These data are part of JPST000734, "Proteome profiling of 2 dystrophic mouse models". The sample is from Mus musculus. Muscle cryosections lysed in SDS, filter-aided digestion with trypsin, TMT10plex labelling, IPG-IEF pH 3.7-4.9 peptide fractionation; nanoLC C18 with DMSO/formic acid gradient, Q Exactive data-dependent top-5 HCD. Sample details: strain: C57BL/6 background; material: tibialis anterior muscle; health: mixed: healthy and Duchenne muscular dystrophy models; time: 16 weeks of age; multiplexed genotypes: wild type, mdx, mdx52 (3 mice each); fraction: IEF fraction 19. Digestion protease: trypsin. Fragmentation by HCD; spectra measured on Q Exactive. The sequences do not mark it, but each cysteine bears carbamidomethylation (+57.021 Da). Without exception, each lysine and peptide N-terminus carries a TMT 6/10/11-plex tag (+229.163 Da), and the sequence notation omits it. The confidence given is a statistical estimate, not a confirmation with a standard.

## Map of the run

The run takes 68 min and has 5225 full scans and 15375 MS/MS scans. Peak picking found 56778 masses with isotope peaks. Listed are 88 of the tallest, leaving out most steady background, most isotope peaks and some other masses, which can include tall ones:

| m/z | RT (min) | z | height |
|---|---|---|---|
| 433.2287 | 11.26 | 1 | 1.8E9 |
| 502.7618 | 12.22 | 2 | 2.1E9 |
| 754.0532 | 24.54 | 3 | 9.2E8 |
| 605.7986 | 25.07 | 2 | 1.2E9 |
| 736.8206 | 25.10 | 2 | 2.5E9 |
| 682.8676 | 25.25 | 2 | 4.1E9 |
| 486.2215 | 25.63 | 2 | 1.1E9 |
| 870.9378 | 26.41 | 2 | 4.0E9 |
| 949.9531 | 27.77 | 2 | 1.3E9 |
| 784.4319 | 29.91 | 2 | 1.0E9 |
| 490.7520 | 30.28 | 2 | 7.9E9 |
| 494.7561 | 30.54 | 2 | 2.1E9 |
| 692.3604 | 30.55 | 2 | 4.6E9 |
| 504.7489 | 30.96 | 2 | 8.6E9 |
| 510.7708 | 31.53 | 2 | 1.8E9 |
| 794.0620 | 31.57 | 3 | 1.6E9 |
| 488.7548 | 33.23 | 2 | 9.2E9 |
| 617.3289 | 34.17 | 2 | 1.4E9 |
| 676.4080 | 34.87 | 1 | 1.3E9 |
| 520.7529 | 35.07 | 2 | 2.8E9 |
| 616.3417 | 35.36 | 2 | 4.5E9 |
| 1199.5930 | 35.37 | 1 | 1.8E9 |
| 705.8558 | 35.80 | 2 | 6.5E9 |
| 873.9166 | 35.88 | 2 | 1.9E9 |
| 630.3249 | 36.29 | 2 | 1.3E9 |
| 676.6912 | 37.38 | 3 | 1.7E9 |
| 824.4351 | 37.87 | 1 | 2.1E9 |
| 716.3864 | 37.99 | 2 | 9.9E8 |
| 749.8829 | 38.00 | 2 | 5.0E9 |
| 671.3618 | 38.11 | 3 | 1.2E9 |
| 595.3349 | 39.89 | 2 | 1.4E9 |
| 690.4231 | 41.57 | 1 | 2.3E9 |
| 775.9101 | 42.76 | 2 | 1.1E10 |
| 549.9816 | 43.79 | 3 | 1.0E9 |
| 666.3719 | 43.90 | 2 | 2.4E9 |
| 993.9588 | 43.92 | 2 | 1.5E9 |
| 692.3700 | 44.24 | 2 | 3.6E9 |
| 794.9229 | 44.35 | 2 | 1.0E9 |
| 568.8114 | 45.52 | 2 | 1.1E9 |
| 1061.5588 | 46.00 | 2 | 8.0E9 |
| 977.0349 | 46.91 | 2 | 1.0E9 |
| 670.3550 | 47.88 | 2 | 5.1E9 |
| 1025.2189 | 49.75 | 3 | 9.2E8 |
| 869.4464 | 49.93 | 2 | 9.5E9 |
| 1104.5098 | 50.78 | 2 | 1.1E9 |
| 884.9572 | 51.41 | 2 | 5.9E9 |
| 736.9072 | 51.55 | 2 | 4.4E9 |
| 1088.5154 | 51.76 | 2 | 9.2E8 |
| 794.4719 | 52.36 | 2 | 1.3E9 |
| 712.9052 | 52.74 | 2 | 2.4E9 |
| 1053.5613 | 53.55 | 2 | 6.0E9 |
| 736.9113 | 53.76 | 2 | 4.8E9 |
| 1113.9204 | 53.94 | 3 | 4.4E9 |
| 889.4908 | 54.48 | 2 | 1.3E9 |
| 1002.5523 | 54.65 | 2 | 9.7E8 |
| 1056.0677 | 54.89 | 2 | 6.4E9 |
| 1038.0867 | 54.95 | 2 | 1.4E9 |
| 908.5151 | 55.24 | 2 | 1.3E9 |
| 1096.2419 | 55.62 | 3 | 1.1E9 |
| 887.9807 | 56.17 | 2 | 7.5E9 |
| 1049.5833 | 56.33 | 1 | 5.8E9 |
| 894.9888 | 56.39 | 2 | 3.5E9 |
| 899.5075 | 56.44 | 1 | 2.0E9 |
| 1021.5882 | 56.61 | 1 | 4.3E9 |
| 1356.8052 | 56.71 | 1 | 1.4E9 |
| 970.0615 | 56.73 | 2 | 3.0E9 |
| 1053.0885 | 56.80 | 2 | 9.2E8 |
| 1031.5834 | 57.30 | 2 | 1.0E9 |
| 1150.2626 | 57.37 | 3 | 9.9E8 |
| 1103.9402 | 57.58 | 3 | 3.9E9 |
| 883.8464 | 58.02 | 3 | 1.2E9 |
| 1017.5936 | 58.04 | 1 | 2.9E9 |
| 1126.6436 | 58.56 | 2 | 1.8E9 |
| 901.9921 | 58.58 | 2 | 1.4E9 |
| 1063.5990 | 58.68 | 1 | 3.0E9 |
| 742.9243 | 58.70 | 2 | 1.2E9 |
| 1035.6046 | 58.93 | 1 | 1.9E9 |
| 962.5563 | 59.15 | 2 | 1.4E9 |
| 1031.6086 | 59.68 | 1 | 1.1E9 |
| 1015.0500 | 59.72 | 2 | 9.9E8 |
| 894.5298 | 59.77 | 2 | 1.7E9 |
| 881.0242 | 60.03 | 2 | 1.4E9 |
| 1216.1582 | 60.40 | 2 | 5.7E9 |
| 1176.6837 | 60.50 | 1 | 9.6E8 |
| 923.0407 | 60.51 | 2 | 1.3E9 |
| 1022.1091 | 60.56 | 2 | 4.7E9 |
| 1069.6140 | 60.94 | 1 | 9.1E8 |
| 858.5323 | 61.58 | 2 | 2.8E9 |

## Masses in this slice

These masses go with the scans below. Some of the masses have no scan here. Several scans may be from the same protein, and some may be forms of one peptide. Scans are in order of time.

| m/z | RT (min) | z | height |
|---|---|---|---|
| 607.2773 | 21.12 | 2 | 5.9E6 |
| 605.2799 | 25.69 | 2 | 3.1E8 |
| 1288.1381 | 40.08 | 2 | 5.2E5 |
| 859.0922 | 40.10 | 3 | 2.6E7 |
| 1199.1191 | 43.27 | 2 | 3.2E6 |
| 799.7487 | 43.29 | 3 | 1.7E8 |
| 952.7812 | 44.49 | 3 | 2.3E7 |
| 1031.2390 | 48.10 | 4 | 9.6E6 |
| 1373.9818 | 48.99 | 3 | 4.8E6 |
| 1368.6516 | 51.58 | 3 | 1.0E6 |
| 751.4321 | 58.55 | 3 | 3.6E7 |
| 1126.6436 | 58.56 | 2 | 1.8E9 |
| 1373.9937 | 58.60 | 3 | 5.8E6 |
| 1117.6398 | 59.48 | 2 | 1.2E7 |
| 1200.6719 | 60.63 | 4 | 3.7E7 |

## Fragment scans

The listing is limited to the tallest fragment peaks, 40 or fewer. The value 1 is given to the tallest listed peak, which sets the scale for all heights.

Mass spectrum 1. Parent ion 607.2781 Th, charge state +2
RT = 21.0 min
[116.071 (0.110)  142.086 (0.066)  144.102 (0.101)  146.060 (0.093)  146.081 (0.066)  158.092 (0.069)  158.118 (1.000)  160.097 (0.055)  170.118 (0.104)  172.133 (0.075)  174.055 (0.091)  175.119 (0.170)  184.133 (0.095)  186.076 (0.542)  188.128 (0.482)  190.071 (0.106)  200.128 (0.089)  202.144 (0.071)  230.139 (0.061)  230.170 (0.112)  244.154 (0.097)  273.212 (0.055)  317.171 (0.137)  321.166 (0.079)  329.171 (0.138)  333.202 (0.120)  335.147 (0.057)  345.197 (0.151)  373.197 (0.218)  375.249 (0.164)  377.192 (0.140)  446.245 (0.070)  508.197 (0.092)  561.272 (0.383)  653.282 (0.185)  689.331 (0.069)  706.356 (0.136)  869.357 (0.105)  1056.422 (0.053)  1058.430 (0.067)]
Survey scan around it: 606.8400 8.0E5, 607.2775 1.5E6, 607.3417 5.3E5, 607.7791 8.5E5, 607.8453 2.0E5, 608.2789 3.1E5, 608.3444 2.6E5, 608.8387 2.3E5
Putative IDs:
#1 DTDQW[+3.9949]CR | fairly confident
From: Titin (Ttn, A2ASS6)
Peaks accounted for: 158.092 is y1-NH3, 175.119 is y1, 230.170 is tag ion, 335.147 is y2, 345.197 is b1, 446.245 is b2, 508.197 is y3-NH3, 561.272 is b3, 653.282 is y4, 689.331 is b4, 869.357 is y6

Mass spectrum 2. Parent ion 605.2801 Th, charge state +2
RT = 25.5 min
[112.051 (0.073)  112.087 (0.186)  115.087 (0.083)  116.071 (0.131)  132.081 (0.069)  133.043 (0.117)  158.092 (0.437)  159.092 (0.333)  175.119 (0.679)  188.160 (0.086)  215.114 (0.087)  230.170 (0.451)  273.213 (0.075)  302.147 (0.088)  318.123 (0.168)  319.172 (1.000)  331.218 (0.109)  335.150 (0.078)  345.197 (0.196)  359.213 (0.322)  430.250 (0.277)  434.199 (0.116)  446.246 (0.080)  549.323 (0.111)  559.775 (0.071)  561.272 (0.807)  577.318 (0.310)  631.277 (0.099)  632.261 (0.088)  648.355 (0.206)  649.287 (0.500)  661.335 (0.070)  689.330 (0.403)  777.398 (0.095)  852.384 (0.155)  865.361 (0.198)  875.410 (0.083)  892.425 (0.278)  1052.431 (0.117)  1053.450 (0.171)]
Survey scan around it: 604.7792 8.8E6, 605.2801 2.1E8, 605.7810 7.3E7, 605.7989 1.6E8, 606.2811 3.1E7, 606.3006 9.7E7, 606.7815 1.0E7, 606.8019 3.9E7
Compared with scan 1, this peptide measures about 4.00 Da lighter. Shared peaks include that scan's b1, b2, b3, b4, y1 and y2. Moved by the same mass: scan 1's y4 to 649.287, y6 to 865.361.
Putative IDs:
#1 DTDQWCR | confident
From: Titin (Ttn, A2ASS6)
Peaks accounted for: 112.087 is immonium R-NH3, 133.043 is immonium C(cam), 158.092 is y1-NH3, 159.092 is immonium W, 175.119 is y1, 230.170 is tag ion, 318.123 is y2-NH3, 335.150 is y2, 345.197 is b1, 446.246 is b2, 561.272 is b3, 631.277 is y4-H2O, 632.261 is y4-NH3, 649.287 is y4, 661.335 is a4, 689.330 is b4, 865.361 is y6, 875.410 is b5

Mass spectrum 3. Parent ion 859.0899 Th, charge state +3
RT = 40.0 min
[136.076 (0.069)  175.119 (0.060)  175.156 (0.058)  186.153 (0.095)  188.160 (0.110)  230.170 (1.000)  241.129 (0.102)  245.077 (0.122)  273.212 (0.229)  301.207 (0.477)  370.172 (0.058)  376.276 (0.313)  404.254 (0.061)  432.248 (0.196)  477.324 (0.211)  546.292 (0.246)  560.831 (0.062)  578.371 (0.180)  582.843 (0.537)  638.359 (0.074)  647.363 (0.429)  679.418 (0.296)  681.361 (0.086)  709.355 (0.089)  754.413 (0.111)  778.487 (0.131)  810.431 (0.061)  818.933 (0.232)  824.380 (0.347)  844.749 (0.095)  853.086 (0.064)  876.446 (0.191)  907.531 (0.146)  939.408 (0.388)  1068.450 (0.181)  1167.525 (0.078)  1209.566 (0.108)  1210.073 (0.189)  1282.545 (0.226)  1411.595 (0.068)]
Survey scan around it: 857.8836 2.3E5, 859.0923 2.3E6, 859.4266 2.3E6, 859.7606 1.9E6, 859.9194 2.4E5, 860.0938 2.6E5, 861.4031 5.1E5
Putative IDs:
#1 AMNYDDEVDETREVTTTK | confident
From: Titin (Ttn, A2ASS6)
Peaks accounted for: 136.076 is immonium Y, 230.170 is tag ion, 245.077 is internal DE, 273.212 is a1, 301.207 is b1, 376.276 is y1, 404.254 is a2, 432.248 is b2, 477.324 is y2, 546.292 is b3, 578.371 is y3, 582.843 is y8²⁺, 638.359 is y9-H2O²⁺, 647.363 is y9²⁺, 679.418 is y4, 681.361 is a4, 709.355 is b4, 754.413 is y11²⁺, 778.487 is y5, 818.933 is y12²⁺, 824.380 is b5, 853.086 is p-H2O³⁺, 876.446 is y13²⁺, 907.531 is y6, 939.408 is b6, 1068.450 is b7, 1167.525 is b8, 1282.545 is b9, 1411.595 is b10

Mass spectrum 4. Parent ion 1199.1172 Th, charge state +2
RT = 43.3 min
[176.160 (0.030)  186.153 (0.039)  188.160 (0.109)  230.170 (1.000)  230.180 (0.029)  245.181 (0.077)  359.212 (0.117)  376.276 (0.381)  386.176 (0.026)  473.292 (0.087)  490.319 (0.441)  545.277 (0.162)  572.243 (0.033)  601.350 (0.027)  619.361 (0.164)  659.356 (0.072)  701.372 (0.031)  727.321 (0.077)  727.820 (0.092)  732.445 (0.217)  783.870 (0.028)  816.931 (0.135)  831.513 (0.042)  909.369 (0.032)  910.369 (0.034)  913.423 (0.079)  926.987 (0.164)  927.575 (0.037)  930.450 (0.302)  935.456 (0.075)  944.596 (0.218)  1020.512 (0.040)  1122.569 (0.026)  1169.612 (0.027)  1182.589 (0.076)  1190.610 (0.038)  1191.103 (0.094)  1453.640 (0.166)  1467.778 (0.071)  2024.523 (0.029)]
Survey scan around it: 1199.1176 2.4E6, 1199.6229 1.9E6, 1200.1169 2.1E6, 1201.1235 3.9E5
Putative IDs:
#1 EADRNDSGTYDLVLENK | confident
From: Titin (Ttn, A2ASS6)
Peaks accounted for: 230.170 is tag ion, 359.212 is b1, 376.276 is y1, 386.176 is internal DRN, 473.292 is y2-NH3, 490.319 is y2, 545.277 is b3, 601.350 is y3-H2O, 619.361 is y3, 701.372 is b4, 727.321 is b11²⁺, 727.820 is b11²⁺ iso1, 732.445 is y4, 783.870 is b12²⁺, 831.513 is y5, 913.423 is b6-NH3, 926.987 is y14²⁺, 927.575 is y6-NH3, 930.450 is b6, 944.596 is y6, 1190.610 is p-NH3²⁺, 1191.103 is p-NH3²⁺ iso1, 1453.640 is b11, 1467.778 is y11

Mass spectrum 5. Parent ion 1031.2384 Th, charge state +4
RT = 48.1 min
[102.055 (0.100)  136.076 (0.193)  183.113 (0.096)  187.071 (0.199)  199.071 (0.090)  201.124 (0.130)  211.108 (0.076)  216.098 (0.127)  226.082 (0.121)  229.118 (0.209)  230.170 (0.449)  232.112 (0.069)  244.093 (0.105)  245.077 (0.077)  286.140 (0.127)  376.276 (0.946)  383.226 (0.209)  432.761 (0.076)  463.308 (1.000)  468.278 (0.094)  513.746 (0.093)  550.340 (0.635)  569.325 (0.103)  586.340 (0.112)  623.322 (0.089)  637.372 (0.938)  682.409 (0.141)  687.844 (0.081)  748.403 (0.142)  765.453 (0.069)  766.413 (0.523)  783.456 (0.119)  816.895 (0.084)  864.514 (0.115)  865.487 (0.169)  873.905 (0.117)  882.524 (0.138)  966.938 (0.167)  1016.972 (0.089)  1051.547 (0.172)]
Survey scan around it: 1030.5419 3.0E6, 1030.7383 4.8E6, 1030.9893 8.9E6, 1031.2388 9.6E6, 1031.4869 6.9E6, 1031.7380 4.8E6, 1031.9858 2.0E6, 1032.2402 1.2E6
Putative IDs:
#1 THTLTVM[+15.9949]TDEQEDEGVYTCVATNEVGEVESSSK with an M+2 precursor | fairly confident
#2 THTLTVM[+15.9949]TDEQEDEGVYTCVATN[+0.9840]EVGEVESSSK with an M+1 precursor | doubtful
Either deamidation, or the instrument picked a heavier isotope.
From: Titin (Ttn, A2ASS6)
Peaks accounted for (first sequence): 102.055 is immonium E, 136.076 is immonium Y, 183.113 is internal TV-H2O, 187.071 is internal EG, 201.124 is internal TV, 211.108 is internal EV-H2O, 216.098 is internal TN, 226.082 is internal NE-H2O, 229.118 is internal EV, 230.170 is tag ion, 244.093 is internal NE, 245.077 is internal DE, 286.140 is internal EGV, 376.276 is y1, 383.226 is b5-H2O²⁺, 432.761 is b6-H2O²⁺, 463.308 is y2, 468.278 is b2, 550.340 is y3, 569.325 is b3, 623.322 is b9²⁺, 637.372 is y4, 682.409 is b4, 687.844 is b10²⁺, 748.403 is y5-H2O, 765.453 is b5-H2O, 766.413 is y5, 783.456 is b5, 864.514 is b6-H2O, 865.487 is y6, 873.905 is b13²⁺, 882.524 is b6, 966.938 is b15²⁺, 1051.547 is y8

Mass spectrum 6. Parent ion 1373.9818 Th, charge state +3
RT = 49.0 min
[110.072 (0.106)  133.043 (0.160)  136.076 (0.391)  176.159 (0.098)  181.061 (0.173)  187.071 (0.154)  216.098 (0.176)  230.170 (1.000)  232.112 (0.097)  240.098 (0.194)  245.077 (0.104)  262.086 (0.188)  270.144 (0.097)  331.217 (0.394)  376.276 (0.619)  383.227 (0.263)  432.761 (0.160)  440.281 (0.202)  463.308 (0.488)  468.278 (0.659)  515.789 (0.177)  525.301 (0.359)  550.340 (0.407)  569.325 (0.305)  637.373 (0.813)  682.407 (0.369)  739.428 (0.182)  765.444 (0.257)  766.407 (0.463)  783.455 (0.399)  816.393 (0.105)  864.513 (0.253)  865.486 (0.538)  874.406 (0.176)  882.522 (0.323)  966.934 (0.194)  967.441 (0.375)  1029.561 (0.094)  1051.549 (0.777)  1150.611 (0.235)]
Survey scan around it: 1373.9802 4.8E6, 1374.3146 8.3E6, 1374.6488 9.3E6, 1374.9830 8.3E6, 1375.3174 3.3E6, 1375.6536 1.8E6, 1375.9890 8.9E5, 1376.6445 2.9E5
Putative IDs:
#1 THTLTVM[+15.9949]TDEQEDEGVYTCVATNEVGEVESSSK | confident
From: Titin (Ttn, A2ASS6)
Peaks accounted for: 110.072 is immonium H, 133.043 is immonium C(cam), 136.076 is immonium Y, 187.071 is internal EG, 216.098 is internal TN, 230.170 is tag ion, 245.077 is internal DE, 262.086 is internal TC, 331.217 is b1, 376.276 is y1, 383.227 is b5-H2O²⁺, 432.761 is b6-H2O²⁺, 440.281 is a2, 463.308 is y2, 468.278 is b2, 550.340 is y3, 569.325 is b3, 637.373 is y4, 682.407 is b4, 765.444 is b5-H2O, 766.407 is y5, 783.455 is b5, 816.393 is b12²⁺, 864.513 is b6-H2O, 865.486 is y6, 882.522 is b6, 966.934 is b15²⁺, 967.441 is b15²⁺ iso1, 1029.561 is b7, 1051.549 is y8, 1150.611 is y9

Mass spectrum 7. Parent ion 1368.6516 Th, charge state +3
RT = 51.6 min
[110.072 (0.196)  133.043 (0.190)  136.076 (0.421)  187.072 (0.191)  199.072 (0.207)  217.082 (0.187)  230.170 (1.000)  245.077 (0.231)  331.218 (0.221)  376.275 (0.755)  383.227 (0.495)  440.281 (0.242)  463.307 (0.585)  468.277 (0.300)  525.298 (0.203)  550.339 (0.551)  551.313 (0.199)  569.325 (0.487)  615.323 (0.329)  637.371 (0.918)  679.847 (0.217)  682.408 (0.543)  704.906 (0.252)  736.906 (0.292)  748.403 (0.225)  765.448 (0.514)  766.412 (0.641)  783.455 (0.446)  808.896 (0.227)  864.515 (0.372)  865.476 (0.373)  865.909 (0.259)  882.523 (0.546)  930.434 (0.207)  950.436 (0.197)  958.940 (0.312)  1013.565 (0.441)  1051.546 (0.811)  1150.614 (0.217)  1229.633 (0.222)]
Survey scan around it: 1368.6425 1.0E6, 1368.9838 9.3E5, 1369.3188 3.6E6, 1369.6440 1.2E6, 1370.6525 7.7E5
Against scan 6, the neutral mass is about 15.99 Da lighter. Shared peaks include that scan's y1, y2, y3, y4, y5, y6, y8 and y9. Moved by the same mass, divided by the ion's charge: that scan's b7 to 1013.565, b15²⁺ to 958.940.
Putative IDs:
#1 THTLTVMTDEQEDEGVYTCVATNEVGEVESSSK | confident
From: Titin (Ttn, A2ASS6)
Peaks accounted for: 110.072 is immonium H, 133.043 is immonium C(cam), 136.076 is immonium Y, 187.072 is internal EG, 199.072 is internal TD-H2O, 217.082 is internal TD, 230.170 is tag ion, 245.077 is internal DE, 331.218 is b1, 376.275 is y1, 383.227 is b5-H2O²⁺, 440.281 is a2, 463.307 is y2, 468.277 is b2, 550.339 is y3, 551.313 is b3-H2O, 569.325 is b3, 615.323 is b9²⁺, 637.371 is y4, 679.847 is b10²⁺, 682.408 is b4, 748.403 is y5-H2O, 765.448 is b5-H2O, 766.412 is y5, 783.455 is b5, 864.515 is b6-H2O, 865.476 is y6, 865.909 is b13²⁺, 882.523 is b6, 930.434 is b14²⁺, 958.940 is b15²⁺, 1013.565 is b7, 1051.546 is y8, 1150.614 is y9, 1229.633 is b9

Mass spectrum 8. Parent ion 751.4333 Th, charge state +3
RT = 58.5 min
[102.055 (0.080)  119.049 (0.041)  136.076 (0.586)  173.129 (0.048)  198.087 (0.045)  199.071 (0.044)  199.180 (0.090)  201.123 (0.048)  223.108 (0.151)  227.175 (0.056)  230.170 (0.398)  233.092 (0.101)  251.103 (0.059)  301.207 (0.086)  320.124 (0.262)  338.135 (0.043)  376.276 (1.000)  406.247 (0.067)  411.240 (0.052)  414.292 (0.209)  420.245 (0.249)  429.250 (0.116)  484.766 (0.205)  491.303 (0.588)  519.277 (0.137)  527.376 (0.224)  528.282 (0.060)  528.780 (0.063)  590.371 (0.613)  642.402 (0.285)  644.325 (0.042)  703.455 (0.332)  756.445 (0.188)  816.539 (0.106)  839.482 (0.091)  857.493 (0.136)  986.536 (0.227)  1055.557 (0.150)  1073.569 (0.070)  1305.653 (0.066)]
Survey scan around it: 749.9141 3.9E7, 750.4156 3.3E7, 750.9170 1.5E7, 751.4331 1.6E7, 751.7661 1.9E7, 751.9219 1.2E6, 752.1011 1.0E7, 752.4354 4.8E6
Putative IDs:
#1 AIIDNTESYSLLIVDK | confident
From: Titin (Ttn, A2ASS6)
Peaks accounted for: 102.055 is immonium E, 136.076 is immonium Y, 173.129 is internal SL-CO, 199.180 is internal II-CO, 201.123 is internal SL, 223.108 is internal SY-CO, 227.175 is internal II, 230.170 is tag ion, 233.092 is internal SY-H2O, 251.103 is internal SY, 301.207 is b1, 320.124 is internal SYS-H2O, 338.135 is internal SYS, 376.276 is y1, 414.292 is b2, 491.303 is y2, 527.376 is b3, 590.371 is y3, 642.402 is b4, 703.455 is y4, 756.445 is b5, 816.539 is y5, 839.482 is b6-H2O, 857.493 is b6, 986.536 is b7, 1055.557 is b8-H2O, 1073.569 is b8, 1305.653 is b10-H2O

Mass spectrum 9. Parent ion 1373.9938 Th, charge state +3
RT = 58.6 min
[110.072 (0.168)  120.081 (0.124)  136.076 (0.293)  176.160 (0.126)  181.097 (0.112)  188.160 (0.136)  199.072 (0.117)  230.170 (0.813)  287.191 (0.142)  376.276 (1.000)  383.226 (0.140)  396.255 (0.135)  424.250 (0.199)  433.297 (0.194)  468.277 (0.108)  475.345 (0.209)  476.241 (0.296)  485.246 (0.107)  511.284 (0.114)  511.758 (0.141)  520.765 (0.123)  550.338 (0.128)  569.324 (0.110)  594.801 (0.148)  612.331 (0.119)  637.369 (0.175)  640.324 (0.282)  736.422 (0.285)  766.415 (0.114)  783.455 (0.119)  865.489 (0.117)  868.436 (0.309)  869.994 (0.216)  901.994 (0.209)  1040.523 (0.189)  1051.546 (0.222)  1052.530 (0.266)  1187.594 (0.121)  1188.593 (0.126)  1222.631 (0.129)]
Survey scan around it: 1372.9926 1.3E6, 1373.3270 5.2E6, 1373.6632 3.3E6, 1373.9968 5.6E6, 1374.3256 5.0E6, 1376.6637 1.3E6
The same precursor as scan 6, but 10 min later. Shared peaks include that scan's b3, b5, y1, y3, y4, y5, y6 and y8.
Putative IDs:
#1 THTLTVM[+15.9949]TDEQEDEGVYTCVATNEVGEVESSSK | fairly confident
From: Titin (Ttn, A2ASS6)
Peaks accounted for: 110.072 is immonium H, 136.076 is immonium Y, 230.170 is tag ion, 376.276 is y1, 383.226 is b5-H2O²⁺, 468.277 is b2, 550.338 is y3, 569.324 is b3, 637.369 is y4, 766.415 is y5, 783.455 is b5, 865.489 is y6, 1051.546 is y8

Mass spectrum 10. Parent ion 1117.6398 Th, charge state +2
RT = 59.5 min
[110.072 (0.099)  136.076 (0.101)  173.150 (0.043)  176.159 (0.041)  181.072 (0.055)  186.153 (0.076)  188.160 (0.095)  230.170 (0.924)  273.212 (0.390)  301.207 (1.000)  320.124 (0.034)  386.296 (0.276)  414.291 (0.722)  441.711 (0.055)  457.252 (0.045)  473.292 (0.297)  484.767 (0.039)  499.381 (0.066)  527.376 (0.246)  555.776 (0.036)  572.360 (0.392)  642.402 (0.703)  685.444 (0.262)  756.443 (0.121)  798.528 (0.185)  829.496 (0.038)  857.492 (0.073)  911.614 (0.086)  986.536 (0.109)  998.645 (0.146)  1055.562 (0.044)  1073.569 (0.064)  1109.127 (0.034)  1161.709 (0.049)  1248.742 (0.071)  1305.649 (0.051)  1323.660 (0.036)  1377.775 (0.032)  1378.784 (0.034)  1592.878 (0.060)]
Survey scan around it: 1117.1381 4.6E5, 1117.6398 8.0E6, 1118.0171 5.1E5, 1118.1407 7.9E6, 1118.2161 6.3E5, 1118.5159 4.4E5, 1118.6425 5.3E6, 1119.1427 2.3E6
Against scan 8, this peptide measures about 18.01 Da lighter. The peaks in common include that scan's b1, b2, b3, b4, b5, b6, b7 and b8. Shifted by that mass: scan 8's y2 to 473.292, y3 to 572.360, y4 to 685.444, y5 to 798.528.
Putative IDs:
#1 AIIDNTESYSLLIVD[-18.0106]K | fairly confident
From: Titin (Ttn, A2ASS6)
Peaks accounted for: 136.076 is immonium Y, 230.170 is tag ion, 273.212 is a1, 301.207 is b1, 386.296 is a2, 414.291 is b2, 473.292 is y2, 499.381 is a3, 527.376 is b3, 572.360 is y3, 642.402 is b4, 685.444 is y4, 756.443 is b5, 798.528 is y5, 829.496 is a6, 857.492 is b6, 911.614 is y6, 986.536 is b7, 998.645 is y7, 1055.562 is b8-H2O, 1073.569 is b8, 1109.127 is p-NH3²⁺, 1161.709 is y8, 1248.742 is y9, 1305.649 is b10-H2O, 1323.660 is b10, 1377.775 is y10, 1378.784 is y10 iso1, 1592.878 is y12

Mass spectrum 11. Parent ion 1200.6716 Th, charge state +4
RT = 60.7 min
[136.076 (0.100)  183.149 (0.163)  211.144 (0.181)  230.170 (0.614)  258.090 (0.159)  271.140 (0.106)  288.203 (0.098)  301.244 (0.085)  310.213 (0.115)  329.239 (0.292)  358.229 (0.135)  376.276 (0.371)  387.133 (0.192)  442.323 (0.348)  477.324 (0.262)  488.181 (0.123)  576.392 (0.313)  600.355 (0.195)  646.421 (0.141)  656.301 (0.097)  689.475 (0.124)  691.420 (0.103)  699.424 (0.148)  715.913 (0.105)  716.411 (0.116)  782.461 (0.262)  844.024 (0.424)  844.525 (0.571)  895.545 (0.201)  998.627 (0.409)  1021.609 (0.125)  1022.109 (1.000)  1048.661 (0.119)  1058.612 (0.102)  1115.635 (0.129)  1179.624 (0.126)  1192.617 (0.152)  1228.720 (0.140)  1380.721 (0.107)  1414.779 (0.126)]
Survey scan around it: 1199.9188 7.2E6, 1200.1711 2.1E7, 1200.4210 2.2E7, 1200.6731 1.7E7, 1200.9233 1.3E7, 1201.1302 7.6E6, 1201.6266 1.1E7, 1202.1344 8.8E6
Putative IDs:
#1 VLPENIYGIGEPCETSDAVLVSEVPLVPTKLEVVDVTK with an M+3 precursor | fairly confident
From: Titin (Ttn, A2ASS6)
Peaks accounted for: 136.076 is immonium Y, 183.149 is internal LP-CO, 211.144 is internal LP, 230.170 is tag ion, 258.090 is internal PC, 301.244 is a1, 310.213 is internal VPL, 329.239 is b1, 376.276 is y1, 387.133 is internal EPC, 442.323 is b2, 477.324 is y2, 488.181 is internal PCET, 576.392 is y3, 691.420 is y4, 782.461 is b5, 844.024 is y11²⁺, 844.525 is y11²⁺ iso1, 895.545 is b6, 998.627 is y14²⁺, 1058.612 is b7, 1115.635 is b8, 1228.720 is b9, 1414.779 is b11

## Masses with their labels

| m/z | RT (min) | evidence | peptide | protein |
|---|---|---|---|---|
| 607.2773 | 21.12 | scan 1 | DTDQW[+3.9949]CR | Ttn |
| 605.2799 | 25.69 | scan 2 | DTDQWCR | Ttn |
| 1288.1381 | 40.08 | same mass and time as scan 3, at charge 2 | AMNYDDEVDETREVTTTK | Ttn |
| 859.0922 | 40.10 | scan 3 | AMNYDDEVDETREVTTTK | Ttn |
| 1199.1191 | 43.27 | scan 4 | EADRNDSGTYDLVLENK | Ttn |
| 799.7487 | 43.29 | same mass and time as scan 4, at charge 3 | EADRNDSGTYDLVLENK | Ttn |
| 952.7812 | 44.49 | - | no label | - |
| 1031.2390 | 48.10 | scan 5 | THTLTVM[+15.9949]TDEQEDEGVYTCVATNEVGEVESSSK with an M+2 precursor | Ttn |
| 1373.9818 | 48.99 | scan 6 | THTLTVM[+15.9949]TDEQEDEGVYTCVATNEVGEVESSSK | Ttn |
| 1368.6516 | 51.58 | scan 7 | THTLTVMTDEQEDEGVYTCVATNEVGEVESSSK | Ttn |
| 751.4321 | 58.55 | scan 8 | AIIDNTESYSLLIVDK | Ttn |
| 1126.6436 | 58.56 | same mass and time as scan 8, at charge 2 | AIIDNTESYSLLIVDK | Ttn |
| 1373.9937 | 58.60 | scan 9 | THTLTVM[+15.9949]TDEQEDEGVYTCVATNEVGEVESSSK | Ttn |
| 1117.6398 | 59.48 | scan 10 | AIIDNTESYSLLIVD[-18.0106]K | Ttn |
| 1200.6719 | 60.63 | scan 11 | VLPENIYGIGEPCETSDAVLVSEVPLVPTKLEVVDVTK with an M+3 precursor | Ttn |

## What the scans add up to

- Scans 1, 2, 3, 4, 5, 6, 7, 8, 9, 10 and 11: 6 peptides of Titin (Ttn, A2ASS6). These scans cover residues 31173-31179, 31280-31295, 31400-31437, 31985-32001, 32376-32408 and 33010-33027 of its 35213 residues.